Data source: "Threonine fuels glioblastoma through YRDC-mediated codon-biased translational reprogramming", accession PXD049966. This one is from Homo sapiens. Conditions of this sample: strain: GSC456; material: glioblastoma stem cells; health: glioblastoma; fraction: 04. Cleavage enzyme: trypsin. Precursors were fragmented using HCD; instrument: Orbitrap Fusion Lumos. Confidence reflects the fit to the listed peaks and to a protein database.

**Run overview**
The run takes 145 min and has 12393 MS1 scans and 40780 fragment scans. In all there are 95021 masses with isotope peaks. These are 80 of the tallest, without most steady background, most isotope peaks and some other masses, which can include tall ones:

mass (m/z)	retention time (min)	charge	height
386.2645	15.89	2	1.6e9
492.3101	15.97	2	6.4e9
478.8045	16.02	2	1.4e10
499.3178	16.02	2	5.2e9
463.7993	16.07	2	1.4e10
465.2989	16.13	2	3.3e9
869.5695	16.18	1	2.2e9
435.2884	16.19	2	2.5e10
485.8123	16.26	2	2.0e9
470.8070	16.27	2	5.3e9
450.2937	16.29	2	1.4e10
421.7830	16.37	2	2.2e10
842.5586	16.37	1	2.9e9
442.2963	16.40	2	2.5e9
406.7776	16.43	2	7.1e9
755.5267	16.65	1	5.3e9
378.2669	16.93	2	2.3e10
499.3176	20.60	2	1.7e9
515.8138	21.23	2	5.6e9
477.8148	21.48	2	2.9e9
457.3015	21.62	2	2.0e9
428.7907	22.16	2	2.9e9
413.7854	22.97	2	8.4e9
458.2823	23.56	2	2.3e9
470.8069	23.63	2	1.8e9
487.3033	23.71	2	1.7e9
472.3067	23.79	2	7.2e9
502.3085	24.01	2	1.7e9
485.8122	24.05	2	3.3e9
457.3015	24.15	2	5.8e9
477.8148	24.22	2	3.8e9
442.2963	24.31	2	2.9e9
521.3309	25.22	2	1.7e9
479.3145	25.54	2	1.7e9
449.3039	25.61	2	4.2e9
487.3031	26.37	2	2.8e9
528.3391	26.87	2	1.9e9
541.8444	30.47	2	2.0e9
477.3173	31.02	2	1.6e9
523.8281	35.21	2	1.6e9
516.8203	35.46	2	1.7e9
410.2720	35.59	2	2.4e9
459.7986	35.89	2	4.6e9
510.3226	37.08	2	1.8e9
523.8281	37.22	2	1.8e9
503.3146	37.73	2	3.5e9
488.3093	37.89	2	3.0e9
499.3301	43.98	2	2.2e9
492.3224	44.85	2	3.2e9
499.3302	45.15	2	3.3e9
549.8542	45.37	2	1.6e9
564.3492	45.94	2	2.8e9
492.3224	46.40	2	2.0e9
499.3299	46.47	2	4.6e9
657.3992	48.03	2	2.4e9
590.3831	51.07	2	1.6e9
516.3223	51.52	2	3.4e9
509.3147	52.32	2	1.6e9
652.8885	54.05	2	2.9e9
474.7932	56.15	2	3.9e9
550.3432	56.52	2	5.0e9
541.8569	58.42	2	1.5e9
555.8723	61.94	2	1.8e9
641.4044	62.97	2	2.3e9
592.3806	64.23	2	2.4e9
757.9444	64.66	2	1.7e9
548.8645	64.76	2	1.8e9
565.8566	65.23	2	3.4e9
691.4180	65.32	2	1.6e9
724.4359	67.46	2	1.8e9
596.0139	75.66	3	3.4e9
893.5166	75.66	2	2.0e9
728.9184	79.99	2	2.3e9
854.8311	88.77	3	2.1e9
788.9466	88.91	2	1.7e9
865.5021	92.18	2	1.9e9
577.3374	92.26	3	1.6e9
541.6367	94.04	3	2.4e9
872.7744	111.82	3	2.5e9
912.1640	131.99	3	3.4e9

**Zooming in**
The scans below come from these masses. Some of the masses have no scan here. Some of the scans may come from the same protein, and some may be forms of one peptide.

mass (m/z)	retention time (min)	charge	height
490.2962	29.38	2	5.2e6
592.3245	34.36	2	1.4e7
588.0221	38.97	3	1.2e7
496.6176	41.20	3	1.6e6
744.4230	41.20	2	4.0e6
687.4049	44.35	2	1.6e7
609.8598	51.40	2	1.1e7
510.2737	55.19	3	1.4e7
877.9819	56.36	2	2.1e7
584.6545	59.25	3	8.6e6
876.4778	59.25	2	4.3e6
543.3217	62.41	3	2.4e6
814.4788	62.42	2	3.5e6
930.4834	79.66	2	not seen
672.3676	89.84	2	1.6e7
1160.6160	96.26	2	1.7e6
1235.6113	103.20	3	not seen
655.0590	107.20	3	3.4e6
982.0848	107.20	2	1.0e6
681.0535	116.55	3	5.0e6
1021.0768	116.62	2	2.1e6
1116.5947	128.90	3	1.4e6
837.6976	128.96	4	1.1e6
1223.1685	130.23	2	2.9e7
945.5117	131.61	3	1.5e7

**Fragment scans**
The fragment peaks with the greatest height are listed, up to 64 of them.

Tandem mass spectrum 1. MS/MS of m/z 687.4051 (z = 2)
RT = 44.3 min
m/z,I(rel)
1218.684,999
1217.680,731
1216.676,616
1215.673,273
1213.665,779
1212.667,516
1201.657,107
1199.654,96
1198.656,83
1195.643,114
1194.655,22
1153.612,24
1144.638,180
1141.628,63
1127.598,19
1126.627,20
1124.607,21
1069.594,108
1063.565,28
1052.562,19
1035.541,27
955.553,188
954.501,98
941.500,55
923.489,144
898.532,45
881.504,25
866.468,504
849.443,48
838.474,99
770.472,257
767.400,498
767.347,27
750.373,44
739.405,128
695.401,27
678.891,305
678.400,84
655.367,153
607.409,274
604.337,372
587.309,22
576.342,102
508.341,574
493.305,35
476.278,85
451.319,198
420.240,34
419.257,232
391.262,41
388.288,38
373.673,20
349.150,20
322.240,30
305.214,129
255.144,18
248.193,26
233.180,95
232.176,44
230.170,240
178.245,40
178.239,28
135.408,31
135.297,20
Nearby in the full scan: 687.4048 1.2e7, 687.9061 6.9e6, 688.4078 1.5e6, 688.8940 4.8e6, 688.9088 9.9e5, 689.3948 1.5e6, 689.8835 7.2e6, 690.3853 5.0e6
Best candidate: [TMTpro]-NGQYVGK[TMTpro]
Certainty: very strong, 99%
Also possible: nothing close
From: Pyruvate dehydrogenase phosphatase regulatory subunit, mitochondrial (PDPR, Q8NCN5)
Peaks accounted for:
y1: 451.319
y2: 508.341
y3: 607.409
y4: 770.472
y5: 898.532
y6: 955.553
b1: 419.257
b2: 476.278
b3: 604.337
b4: 767.400
b5: 866.468
b6: 923.489
y5-NH3: 881.504
b3-NH3: 587.309
b4-NH3: 750.373
b5-NH3: 849.443
a1: 391.262
a3: 576.342
a4: 739.405
a5: 838.474
prec-H2O²⁺: 678.400
prec-NH3²⁺: 678.891
int GQY: 349.150
whole tag: 305.214

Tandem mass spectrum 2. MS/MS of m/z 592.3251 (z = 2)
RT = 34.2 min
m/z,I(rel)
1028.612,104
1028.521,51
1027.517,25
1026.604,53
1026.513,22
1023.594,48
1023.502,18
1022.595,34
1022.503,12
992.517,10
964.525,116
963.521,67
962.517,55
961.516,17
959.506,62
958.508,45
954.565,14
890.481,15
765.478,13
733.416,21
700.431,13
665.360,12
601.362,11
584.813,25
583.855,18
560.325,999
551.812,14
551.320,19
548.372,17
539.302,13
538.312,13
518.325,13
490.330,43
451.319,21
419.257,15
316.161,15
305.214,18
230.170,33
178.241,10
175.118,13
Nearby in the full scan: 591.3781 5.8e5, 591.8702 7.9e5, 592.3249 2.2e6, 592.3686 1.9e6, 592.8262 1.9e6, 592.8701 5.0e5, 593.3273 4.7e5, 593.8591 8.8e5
Best candidate: [TMTpro]-NVM[Oxidation]VSTGR
Certainty: strong, 90%
Also possible: nothing close
From: Tubulin gamma-1 chain (TUBG1, P23258) (or a close relative)
Peaks accounted for:
y1: 175.118
b1: 419.257
b2: 518.325
b3: 665.360
y3-NH3: 316.161
b3-CH4SO: 601.362
b4-CH4SO: 700.431
b7-NH3: 992.517
a2: 490.330
prec-CH4SO²⁺: 560.325
whole tag: 305.214

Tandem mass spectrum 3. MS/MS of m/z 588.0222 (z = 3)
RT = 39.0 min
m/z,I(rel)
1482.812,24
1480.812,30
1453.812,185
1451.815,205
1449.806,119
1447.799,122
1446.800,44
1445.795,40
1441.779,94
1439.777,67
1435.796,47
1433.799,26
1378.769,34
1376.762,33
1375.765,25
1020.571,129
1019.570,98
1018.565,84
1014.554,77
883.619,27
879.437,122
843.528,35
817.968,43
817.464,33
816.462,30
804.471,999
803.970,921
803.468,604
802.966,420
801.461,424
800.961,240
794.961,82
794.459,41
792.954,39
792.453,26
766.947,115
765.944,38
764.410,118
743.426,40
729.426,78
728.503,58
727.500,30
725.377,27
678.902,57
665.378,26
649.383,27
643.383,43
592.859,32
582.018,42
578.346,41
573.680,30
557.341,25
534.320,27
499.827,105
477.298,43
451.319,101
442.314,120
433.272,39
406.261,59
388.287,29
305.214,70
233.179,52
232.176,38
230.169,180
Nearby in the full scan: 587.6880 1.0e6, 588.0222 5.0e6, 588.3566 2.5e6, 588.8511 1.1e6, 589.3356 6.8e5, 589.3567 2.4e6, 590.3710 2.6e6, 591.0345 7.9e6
Best candidate: [TMTpro]-TATADDK[TMTpro]K[TMTpro]
Certainty: strong, 90%
Also possible: nothing close
From: Transcription factor BTF3 (BTF3, P20290) (or a close relative)
Peaks accounted for:
y1: 451.319
y2: 883.619
y2²⁺: 442.314
y3²⁺: 499.827
y4²⁺: 557.341
y5²⁺: 592.859
y6²⁺: 643.383
y7²⁺: 678.902
b1: 406.261
b2: 477.298
b3: 578.346
b4: 649.383
b5: 764.410
b6: 879.437
prec-H2O³⁺: 582.018
whole tag: 305.214

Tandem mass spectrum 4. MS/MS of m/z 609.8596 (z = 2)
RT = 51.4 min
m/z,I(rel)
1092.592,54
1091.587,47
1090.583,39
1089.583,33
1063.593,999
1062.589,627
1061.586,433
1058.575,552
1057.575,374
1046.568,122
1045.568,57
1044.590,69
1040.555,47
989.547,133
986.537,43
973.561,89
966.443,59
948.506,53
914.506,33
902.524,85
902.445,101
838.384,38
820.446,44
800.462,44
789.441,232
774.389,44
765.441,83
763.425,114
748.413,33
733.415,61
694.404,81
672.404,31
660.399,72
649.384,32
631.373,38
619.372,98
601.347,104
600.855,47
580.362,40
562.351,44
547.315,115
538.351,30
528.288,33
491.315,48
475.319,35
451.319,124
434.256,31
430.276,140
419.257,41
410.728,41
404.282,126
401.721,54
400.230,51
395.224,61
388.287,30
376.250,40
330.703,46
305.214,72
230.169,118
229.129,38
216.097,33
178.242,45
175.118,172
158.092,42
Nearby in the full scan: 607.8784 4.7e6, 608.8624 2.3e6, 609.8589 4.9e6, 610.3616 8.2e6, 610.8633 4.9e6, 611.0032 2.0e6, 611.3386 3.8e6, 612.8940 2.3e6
Best candidate: [TMTpro]-NQLELAAR
Certainty: very strong, 99%
Also possible: nothing close
From: Mitochondrial inner membrane protein OXA1L (OXA1L, Q15070)
Peaks accounted for:
y1: 175.118
y4: 430.276
y6: 672.404
y7: 800.462
b1: 419.257
b2: 547.315
b3: 660.399
b4: 789.441
b5: 902.524
b6: 973.561
b7: 1044.590
y1-NH3: 158.092
y2-NH3: 229.129
prec-H2O²⁺: 600.855
prec-NH3²⁺: 601.347
whole tag: 305.214

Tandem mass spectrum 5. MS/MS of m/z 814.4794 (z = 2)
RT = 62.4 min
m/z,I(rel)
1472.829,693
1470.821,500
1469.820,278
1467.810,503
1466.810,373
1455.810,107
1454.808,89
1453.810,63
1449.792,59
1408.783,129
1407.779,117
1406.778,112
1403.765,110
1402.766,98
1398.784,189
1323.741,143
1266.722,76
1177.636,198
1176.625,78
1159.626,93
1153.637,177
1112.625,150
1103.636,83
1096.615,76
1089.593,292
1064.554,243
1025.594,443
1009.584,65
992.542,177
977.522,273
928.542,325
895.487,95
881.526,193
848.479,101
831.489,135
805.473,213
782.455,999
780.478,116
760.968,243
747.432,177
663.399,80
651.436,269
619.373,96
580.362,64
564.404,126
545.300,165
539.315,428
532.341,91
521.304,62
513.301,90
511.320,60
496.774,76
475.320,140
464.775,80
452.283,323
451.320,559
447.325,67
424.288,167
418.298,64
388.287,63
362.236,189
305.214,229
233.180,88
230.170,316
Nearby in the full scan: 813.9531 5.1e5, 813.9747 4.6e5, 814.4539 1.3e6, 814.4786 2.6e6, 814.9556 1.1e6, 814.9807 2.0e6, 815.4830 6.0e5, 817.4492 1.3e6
Best candidate: [TMTpro]-GLGSQTESLK[TMTpro]
Certainty: very strong, 99%
Also possible: nothing close
From: Disco-interacting protein 2 homolog C (DIP2C, Q9Y2E4)
Peaks accounted for:
y1: 451.320
y2: 564.404
y3: 651.436
y4: 780.478
y5: 881.526
y6: 1009.584
y7: 1096.615
y8: 1153.637
y9: 1266.722
b1: 362.236
b2: 475.320
b3: 532.341
b4: 619.373
b5: 747.432
b6: 848.479
b7: 977.522
b8: 1064.554
b9: 1177.636
b9-H2O: 1159.626
a2: 447.325
prec-H2O²⁺: 805.473
whole tag: 305.214

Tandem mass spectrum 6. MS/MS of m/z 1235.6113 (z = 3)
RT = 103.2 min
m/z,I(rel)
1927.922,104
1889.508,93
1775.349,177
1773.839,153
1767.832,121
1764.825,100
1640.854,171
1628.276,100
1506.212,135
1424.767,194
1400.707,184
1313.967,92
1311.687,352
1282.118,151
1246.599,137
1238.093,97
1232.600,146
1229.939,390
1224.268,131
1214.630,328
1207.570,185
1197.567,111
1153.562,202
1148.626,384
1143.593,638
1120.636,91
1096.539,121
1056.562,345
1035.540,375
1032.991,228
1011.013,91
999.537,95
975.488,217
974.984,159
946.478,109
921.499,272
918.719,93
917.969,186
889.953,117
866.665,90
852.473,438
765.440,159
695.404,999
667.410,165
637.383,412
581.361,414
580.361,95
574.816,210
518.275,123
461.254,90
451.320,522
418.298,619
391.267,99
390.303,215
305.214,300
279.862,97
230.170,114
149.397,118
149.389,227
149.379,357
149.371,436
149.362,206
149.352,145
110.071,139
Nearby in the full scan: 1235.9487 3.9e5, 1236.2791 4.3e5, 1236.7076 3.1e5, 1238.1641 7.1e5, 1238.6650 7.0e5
Best candidate: [TMTpro]-LYNPENIYLSEHGGGAGNNWASGFSQGEK[TMTpro]
Certainty: very strong, 99%
Also possible: nothing close
From: Tubulin gamma-1 chain (TUBG1, P23258) (or a close relative)
Peaks accounted for:
y1: 451.320
y2: 580.361
y3: 637.383
y4: 765.440
y5: 852.473
y6: 999.537
y7: 1056.562
y8: 1143.593
y9: 1214.630
y10: 1400.707
y17: 1927.922
y18²⁺: 1032.991
y21²⁺: 1197.567
b1: 418.298
b2: 581.361
b3: 695.404
b5: 921.499
b6: 1035.540
b7: 1148.626
b8: 1311.687
b9: 1424.767
b11: 1640.854
b13²⁺: 917.969
b14²⁺: 946.478
b15²⁺: 974.984
a1: 390.303
a3: 667.410
a7: 1120.636
prec-NH3³⁺: 1229.939
H immonium: 110.071
whole tag: 305.214
b15²⁺+i: 975.488

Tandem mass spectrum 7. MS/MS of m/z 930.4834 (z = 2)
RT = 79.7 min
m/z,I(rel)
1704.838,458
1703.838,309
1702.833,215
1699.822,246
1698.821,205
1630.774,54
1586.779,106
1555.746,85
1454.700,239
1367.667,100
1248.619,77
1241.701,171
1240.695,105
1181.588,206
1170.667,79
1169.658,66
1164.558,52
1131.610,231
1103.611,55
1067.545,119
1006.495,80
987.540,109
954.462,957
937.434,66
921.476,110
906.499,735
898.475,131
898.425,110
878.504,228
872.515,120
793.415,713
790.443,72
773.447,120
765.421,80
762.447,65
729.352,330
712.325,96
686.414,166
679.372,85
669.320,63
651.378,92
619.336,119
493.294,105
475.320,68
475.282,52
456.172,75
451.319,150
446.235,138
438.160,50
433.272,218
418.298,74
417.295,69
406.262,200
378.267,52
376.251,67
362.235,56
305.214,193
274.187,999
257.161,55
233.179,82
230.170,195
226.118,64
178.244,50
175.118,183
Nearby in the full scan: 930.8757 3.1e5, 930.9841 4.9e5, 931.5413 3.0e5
Best candidate: [TMTpro]-TSWNIPQPGEGDVR
Certainty: very strong, 99%
Also possible: nothing close
From: 5-formyltetrahydrofolate cyclo-ligase (MTHFS, P49914)
Peaks accounted for:
y1: 175.118
y2: 274.187
y4: 446.235
y7: 729.352
y9: 954.462
y10: 1067.545
y11: 1181.588
y12: 1367.667
y13: 1454.700
b1: 406.262
b2: 493.294
b3: 679.372
b4: 793.415
b5: 906.499
b7: 1131.610
b12: 1586.779
y2-NH3: 257.161
y7-NH3: 712.325
y9-NH3: 937.434
y11-NH3: 1164.558
b2-H2O: 475.282
a1: 378.267
a3: 651.378
a4: 765.421
a5: 878.504
a7: 1103.611
prec-H2O²⁺: 921.476
int PQ: 226.118
int PGEGD: 456.172
whole tag: 305.214

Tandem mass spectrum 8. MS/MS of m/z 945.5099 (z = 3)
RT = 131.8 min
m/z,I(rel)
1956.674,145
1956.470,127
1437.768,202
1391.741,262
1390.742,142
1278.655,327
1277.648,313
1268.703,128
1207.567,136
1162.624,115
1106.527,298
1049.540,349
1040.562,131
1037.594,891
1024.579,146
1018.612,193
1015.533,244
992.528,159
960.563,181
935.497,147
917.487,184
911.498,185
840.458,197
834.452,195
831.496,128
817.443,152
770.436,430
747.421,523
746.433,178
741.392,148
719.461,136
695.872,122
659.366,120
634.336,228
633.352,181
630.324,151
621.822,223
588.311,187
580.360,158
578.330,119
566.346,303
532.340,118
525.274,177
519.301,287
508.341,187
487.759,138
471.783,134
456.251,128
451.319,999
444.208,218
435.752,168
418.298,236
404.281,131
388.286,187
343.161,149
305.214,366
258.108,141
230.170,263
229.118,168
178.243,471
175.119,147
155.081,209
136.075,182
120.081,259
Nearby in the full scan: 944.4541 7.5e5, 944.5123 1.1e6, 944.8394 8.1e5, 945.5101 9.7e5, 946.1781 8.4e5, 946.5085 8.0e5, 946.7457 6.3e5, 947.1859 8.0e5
Best candidate: [TMTpro]-EEALSTGGLDLIFM[Oxidation]PGLGFDK[TMTpro]
Certainty: very strong, 99%
Also possible: nothing close
From: 5-formyltetrahydrofolate cyclo-ligase (MTHFS, P49914)
Peaks accounted for:
y1: 451.319
y2: 566.346
y4: 770.436
y7: 1037.594
y7²⁺: 519.301
b3: 634.336
b4: 747.421
b5: 834.452
b6: 935.497
b7: 992.528
b8: 1049.540
b9: 1162.624
b10: 1277.648
b11: 1390.742
b6-H2O: 917.487
int GGLD: 343.161
F immonium: 120.081
whole tag: 305.214
b10+i: 1278.655

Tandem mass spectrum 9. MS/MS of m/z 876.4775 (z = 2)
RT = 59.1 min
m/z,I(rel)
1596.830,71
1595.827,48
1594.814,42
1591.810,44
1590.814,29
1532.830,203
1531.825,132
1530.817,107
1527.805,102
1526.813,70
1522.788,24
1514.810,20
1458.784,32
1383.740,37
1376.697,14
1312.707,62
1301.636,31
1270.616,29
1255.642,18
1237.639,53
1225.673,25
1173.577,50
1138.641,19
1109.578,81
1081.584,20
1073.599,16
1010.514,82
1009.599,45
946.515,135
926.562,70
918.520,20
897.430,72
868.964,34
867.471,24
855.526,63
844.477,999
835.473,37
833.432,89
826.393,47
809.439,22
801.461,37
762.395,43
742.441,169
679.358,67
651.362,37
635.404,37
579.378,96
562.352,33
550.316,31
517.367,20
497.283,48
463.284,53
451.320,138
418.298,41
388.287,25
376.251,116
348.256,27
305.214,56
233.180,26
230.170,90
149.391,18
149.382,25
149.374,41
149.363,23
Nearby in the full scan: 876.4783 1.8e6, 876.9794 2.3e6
Best candidate: [TMTpro]-ASSEM[Oxidation]ALYQK[TMTpro]
Certainty: very strong, 99%
Also possible: nothing close
From: Mitochondrial inner membrane protein OXA1L (OXA1L, Q15070)
Peaks accounted for:
y1: 451.320
y2: 579.378
y3: 742.441
y4: 855.526
y5: 926.562
y6: 1073.599
y9: 1376.697
b1: 376.251
b2: 463.284
b3: 550.316
b4: 679.358
b5: 826.393
b6: 897.430
b7: 1010.514
b8: 1173.577
b9: 1301.636
y2-NH3: 562.352
y6-CH4SO: 1009.599
y7-CH4SO: 1138.641
y8-CH4SO: 1225.673
y9-CH4SO: 1312.707
b5-CH4SO: 762.395
b6-CH4SO: 833.432
b7-CH4SO: 946.515
b8-CH4SO: 1109.578
b9-CH4SO: 1237.639
a1: 348.256
a4: 651.362
prec-CH4SO²⁺: 844.477
prec-H2O²⁺: 867.471
whole tag: 305.214

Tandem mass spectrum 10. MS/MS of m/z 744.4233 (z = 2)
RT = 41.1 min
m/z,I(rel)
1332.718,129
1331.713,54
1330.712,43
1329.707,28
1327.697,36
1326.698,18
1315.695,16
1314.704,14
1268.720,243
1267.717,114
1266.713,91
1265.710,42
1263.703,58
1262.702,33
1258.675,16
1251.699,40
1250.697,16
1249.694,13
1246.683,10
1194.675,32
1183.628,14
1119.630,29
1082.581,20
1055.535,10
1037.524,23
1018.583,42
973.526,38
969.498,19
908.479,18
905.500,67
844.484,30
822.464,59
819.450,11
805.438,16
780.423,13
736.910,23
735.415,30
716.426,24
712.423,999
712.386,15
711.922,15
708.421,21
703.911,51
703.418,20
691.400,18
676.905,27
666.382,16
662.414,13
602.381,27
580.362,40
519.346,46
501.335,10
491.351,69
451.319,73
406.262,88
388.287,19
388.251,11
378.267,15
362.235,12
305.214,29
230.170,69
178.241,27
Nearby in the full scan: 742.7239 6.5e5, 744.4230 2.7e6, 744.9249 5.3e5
Best candidate: [TMTpro]-TIM[Oxidation]NQEK[TMTpro]
Certainty: very strong, 99%
Also possible: nothing close
From: Transcription factor BTF3 (BTF3, P20290)
Peaks accounted for:
y1: 451.319
y2: 580.362
y3: 708.421
y4: 822.464
y5: 969.498
y6: 1082.581
b1: 406.262
b2: 519.346
b3: 666.382
b4: 780.423
b5: 908.479
b6: 1037.524
y3-NH3: 691.400
y4-NH3: 805.438
y5-CH4SO: 905.500
y6-CH4SO: 1018.583
b2-H2O: 501.335
b3-CH4SO: 602.381
b4-CH4SO: 716.426
b5-CH4SO: 844.484
b6-CH4SO: 973.526
a1: 378.267
a2: 491.351
prec-CH4SO²⁺: 712.423
prec-H2O²⁺: 735.415
whole tag: 305.214

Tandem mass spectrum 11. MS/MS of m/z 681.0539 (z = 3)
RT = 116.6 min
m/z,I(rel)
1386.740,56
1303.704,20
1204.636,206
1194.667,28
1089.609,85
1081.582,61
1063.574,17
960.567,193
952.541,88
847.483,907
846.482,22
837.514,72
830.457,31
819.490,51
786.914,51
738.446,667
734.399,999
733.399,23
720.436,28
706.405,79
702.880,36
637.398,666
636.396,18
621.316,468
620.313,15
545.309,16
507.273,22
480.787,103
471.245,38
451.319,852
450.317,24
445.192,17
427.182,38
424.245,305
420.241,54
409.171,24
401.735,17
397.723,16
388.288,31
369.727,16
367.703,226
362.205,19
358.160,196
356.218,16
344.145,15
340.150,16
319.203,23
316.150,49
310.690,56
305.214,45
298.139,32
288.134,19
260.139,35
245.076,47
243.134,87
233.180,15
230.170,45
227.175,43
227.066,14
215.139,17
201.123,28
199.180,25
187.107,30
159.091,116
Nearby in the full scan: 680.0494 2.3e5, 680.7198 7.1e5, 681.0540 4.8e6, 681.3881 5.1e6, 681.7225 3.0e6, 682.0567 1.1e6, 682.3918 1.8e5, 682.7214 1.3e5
Best candidate: [TMTpro]-DSNLLLEDVTWK[TMTpro]
Certainty: very strong, 99%
Also possible: nothing close
From: Pyruvate dehydrogenase phosphatase regulatory subunit, mitochondrial (PDPR, Q8NCN5)
Peaks accounted for:
y1: 451.319
y2: 637.398
y2²⁺: 319.203
y3: 738.446
y3²⁺: 369.727
y4: 837.514
y5: 952.541
y6: 1081.582
y7: 1194.667
b1: 420.241
b2: 507.273
b3: 621.316
b4: 734.399
b5: 847.483
b6: 960.567
b7: 1089.609
b8: 1204.636
b9: 1303.704
y2-NH3²⁺: 310.690
y3-H2O: 720.436
y6-H2O: 1063.574
b5-NH3: 830.457
b10-H2O: 1386.740
a4: 706.405
a5: 819.490
int LL-CO: 199.180
int VT: 201.123
int LE-CO: 215.139
int ED-H2O: 227.066
int LL: 227.175
int LE: 243.134
int ED: 245.076
int TW-CO: 260.139
int TW: 288.134
int DVT-H2O: 298.139
int DVT: 316.150
int LED-H2O: 340.150
int EDV: 344.145
int LLE: 356.218
int LED: 358.160
int EDVT: 445.192
int LLED: 471.245
W immonium: 159.091
whole tag: 305.214

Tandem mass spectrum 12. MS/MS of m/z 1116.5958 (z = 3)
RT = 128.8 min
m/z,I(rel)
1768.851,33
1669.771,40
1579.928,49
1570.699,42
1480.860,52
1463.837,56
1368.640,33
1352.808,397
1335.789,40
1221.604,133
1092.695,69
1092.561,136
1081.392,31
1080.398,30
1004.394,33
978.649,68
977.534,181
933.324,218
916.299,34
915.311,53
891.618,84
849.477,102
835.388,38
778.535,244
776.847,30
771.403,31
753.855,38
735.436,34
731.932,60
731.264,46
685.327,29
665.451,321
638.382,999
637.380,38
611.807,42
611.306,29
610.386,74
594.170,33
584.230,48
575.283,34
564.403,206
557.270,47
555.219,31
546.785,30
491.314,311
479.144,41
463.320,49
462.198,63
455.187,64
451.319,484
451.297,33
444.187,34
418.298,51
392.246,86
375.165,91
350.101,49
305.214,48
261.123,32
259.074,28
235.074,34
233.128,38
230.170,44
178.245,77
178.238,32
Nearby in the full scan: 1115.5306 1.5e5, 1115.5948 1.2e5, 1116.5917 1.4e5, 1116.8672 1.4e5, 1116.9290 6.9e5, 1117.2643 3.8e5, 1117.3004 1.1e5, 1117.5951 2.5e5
Best candidate: [TMTpro]-SVFPNQDEM[Oxidation]SDVVVQPYNSLLTLK[TMTpro]
Certainty: very strong, 99%
Also possible: nothing close
From: Tubulin gamma-1 chain (TUBG1, P23258)
Peaks accounted for:
y1: 451.319
y2: 564.403
y3: 665.451
y4: 778.535
y5: 891.618
y6: 978.649
y7: 1092.695
y9: 1352.808
y10: 1480.860
y11: 1579.928
b1: 392.246
b2: 491.314
b3: 638.382
b4: 735.436
b5: 849.477
b6: 977.534
b7: 1092.561
b8: 1221.604
b9: 1368.640
b11: 1570.699
b12: 1669.771
y9-NH3: 1335.789
y10-NH3: 1463.837
y10-H2O²⁺: 731.932
a2: 463.320
a3: 610.386
int PY-CO: 233.128
int M[Oxidation]S: 235.074
int PY: 261.123
int M[Oxidation]SD: 350.101
int PYN: 375.165
int PNQD: 455.187
int PYNS: 462.198
int DEM[Oxidation]S: 479.144
int PYNSL: 575.283
int PNQDE: 584.230
int PNQDEM[Oxidation]: 731.264
whole tag: 305.214

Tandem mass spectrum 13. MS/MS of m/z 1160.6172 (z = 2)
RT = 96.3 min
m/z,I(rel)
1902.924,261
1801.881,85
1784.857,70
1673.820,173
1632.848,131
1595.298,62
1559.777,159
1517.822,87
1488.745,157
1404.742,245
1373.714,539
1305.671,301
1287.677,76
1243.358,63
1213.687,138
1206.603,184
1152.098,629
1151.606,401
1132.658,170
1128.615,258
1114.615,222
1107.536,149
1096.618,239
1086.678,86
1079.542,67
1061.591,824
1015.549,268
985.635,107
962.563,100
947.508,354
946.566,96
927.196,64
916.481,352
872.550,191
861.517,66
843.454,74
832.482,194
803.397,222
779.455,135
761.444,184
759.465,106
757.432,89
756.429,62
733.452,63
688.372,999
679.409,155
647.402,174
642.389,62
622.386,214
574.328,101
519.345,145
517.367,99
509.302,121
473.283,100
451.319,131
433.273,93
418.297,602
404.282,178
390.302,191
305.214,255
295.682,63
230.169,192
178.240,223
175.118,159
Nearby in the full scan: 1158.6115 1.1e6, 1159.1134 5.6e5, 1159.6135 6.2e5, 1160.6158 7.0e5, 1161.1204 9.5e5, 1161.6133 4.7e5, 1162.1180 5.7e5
Best candidate: [TMTpro]-LTQNADC[Carbamidomethyl]VVVLDNTALNR
Certainty: very strong, 99%
Also possible: nothing close
From: Tubulin gamma-1 chain (TUBG1, P23258) (or a close relative)
Peaks accounted for:
y1: 175.118
y4: 473.283
y5: 574.328
y6: 688.372
y7: 803.397
y8: 916.481
y9: 1015.549
y10: 1114.615
y11: 1213.687
y12: 1373.714
y13: 1488.745
y14: 1559.777
y15: 1673.820
y16: 1801.881
y17: 1902.924
b1: 418.297
b2: 519.345
b3: 647.402
b4: 761.444
b5: 832.482
b6: 947.508
b7: 1107.536
b8: 1206.603
b9: 1305.671
b10: 1404.742
b11: 1517.822
b12: 1632.848
y16-NH3: 1784.857
a1: 390.302
a4: 733.452
a7: 1079.542
prec-H2O²⁺: 1151.606
prec-NH3²⁺: 1152.098
whole tag: 305.214

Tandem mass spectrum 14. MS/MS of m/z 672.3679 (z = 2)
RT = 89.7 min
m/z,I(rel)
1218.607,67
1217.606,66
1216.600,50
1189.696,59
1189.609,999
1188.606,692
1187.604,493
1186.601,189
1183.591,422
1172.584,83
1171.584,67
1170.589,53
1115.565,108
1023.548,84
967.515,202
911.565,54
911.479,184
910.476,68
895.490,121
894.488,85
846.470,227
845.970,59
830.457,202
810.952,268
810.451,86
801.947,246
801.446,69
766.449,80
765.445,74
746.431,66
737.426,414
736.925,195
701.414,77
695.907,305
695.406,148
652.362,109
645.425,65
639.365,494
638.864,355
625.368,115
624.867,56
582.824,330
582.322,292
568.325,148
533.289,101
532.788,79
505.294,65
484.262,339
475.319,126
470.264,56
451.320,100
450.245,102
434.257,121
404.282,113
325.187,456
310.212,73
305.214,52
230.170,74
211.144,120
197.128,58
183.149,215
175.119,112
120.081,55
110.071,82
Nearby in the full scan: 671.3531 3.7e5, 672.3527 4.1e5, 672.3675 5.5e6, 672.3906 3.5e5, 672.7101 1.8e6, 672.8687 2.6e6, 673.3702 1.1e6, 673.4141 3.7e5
Best candidate: [TMTpro]-EAFLEQFR
Certainty: strong, 90%
Also possible: nothing close
From: Tubulin gamma-1 chain (TUBG1, P23258)
Peaks accounted for:
y1: 175.119
y3: 450.245
y7: 910.476
b1: 434.257
b2: 505.294
b3: 652.362
b4: 765.445
b5: 894.488
F immonium: 120.081
whole tag: 305.214

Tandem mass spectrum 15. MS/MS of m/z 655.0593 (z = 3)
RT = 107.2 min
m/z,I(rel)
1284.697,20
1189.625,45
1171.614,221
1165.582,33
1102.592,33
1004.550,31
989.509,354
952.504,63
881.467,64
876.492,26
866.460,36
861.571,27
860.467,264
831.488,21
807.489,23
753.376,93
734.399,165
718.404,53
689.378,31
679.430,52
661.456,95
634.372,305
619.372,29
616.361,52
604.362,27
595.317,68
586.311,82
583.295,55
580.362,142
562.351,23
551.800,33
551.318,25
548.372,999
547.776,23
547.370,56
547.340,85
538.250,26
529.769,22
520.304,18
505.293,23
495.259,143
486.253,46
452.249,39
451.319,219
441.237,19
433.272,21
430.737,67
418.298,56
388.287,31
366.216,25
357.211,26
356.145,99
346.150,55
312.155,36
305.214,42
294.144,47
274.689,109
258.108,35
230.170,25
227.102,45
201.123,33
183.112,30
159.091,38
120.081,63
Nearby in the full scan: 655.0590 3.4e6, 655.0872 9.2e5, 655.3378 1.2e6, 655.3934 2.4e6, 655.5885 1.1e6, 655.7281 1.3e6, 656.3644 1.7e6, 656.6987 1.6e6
Best candidate: [TMTpro]-IESPEEISLLPK[TMTpro]
Certainty: very strong, 99%
Also possible: nothing close
From: 5-formyltetrahydrofolate cyclo-ligase (MTHFS, P49914)
Peaks accounted for:
y1: 451.319
y2: 548.372
y2²⁺: 274.689
y3: 661.456
y5: 861.571
b1: 418.298
b2: 547.340
b3: 634.372
b5: 860.467
b6: 989.509
b7: 1102.592
b8: 1189.625
b3-H2O: 616.361
b8-H2O: 1171.614
b9-H2O: 1284.697
int IS-H2O: 183.112
int IS: 201.123
int PE: 227.102
int PEE: 356.145
whole tag: 305.214

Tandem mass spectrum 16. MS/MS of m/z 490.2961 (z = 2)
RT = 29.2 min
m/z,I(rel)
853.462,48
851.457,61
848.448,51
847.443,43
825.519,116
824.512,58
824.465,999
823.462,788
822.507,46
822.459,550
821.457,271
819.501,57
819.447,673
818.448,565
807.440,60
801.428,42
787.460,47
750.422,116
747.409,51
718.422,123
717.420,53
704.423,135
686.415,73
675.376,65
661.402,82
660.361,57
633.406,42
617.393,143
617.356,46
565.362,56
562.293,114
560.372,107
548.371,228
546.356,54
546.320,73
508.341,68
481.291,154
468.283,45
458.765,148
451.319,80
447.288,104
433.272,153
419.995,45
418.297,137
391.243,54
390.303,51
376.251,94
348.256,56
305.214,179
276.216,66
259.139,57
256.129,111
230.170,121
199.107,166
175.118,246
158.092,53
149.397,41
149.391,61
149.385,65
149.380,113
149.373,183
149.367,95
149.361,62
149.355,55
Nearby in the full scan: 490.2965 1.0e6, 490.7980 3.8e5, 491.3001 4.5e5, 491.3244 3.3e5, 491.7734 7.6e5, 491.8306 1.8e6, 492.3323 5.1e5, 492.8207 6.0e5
Best candidate: [TMTpro]-LAAGSTR
Certainty: strong, 90%
Also possible: nothing close
From: Pyruvate dehydrogenase phosphatase regulatory subunit, mitochondrial (PDPR, Q8NCN5)
Peaks accounted for:
y1: 175.118
y6: 562.293
b1: 418.297
b3: 560.372
b4: 617.393
b5: 704.423
y1-NH3: 158.092
y2-NH3: 259.139
b5-H2O: 686.415
b6-H2O: 787.460
a1: 390.303
prec-H2O²⁺: 481.291
whole tag: 305.214

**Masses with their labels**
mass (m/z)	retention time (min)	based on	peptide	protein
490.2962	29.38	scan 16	[TMTpro]-LAAGSTR	PDPR
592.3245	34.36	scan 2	[TMTpro]-NVM[Oxidation]VSTGR	TUBG1 (or a close relative)
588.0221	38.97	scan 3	[TMTpro]-TATADDK[TMTpro]K[TMTpro]	BTF3 (or a close relative)
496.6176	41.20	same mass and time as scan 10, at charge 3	[TMTpro]-TIM[Oxidation]NQEK[TMTpro]	BTF3
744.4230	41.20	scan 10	[TMTpro]-TIM[Oxidation]NQEK[TMTpro]	BTF3
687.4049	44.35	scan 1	[TMTpro]-NGQYVGK[TMTpro]	PDPR
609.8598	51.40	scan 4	[TMTpro]-NQLELAAR	OXA1L
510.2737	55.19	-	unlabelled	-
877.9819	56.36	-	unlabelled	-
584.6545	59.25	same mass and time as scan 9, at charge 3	[TMTpro]-ASSEM[Oxidation]ALYQK[TMTpro]	OXA1L
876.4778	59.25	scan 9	[TMTpro]-ASSEM[Oxidation]ALYQK[TMTpro]	OXA1L
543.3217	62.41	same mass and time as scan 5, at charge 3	[TMTpro]-GLGSQTESLK[TMTpro]	DIP2C
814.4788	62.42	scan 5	[TMTpro]-GLGSQTESLK[TMTpro]	DIP2C
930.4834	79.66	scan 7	[TMTpro]-TSWNIPQPGEGDVR	MTHFS
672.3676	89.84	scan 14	[TMTpro]-EAFLEQFR	TUBG1
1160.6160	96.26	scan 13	[TMTpro]-LTQNADC[Carbamidomethyl]VVVLDNTALNR	TUBG1 (or a close relative)
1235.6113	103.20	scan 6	[TMTpro]-LYNPENIYLSEHGGGAGNNWASGFSQGEK[TMTpro]	TUBG1 (or a close relative)
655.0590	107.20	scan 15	[TMTpro]-IESPEEISLLPK[TMTpro]	MTHFS
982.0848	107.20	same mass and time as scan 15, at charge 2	[TMTpro]-IESPEEISLLPK[TMTpro]	MTHFS
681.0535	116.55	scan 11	[TMTpro]-DSNLLLEDVTWK[TMTpro]	PDPR
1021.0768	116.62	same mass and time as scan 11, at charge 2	[TMTpro]-DSNLLLEDVTWK[TMTpro]	PDPR
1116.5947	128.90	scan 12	[TMTpro]-SVFPNQDEM[Oxidation]SDVVVQPYNSLLTLK[TMTpro]	TUBG1
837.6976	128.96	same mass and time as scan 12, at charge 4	[TMTpro]-SVFPNQDEM[Oxidation]SDVVVQPYNSLLTLK[TMTpro]	TUBG1
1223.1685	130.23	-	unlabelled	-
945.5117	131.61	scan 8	[TMTpro]-EEALSTGGLDLIFM[Oxidation]PGLGFDK[TMTpro]	MTHFS

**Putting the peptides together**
- Scans 1, 11 and 16: 3 peptides of Pyruvate dehydrogenase phosphatase regulatory subunit, mitochondrial (PDPR, Q8NCN5). These scans cover residues 77-83, 609-620 and 792-798 of its 879 residues.
- Scans 2, 6, 12, 13 and 14: 5 peptides of Tubulin gamma-1 chain (TUBG1, P23258). These scans cover residues 85-113, 170-193, 195-212, 302-309 and 402-409 of its 451 residues. 3 of the peptides could also come from a close relative.
- Scans 3 and 10: 2 peptides of Transcription factor BTF3 (BTF3, P20290). These scans cover residues 48-54 and 80-87 of its 206 residues. 1 of the peptides could also come from a close relative.
- Scans 4 and 9: 2 peptides of Mitochondrial inner membrane protein OXA1L (OXA1L, Q15070). These scans cover residues 198-207 and 387-394 of its 435 residues.
- Scans 7, 8 and 15: 3 peptides of 5-formyltetrahydrofolate cyclo-ligase (MTHFS, P49914). These scans cover residues 95-141 of its 203 residues.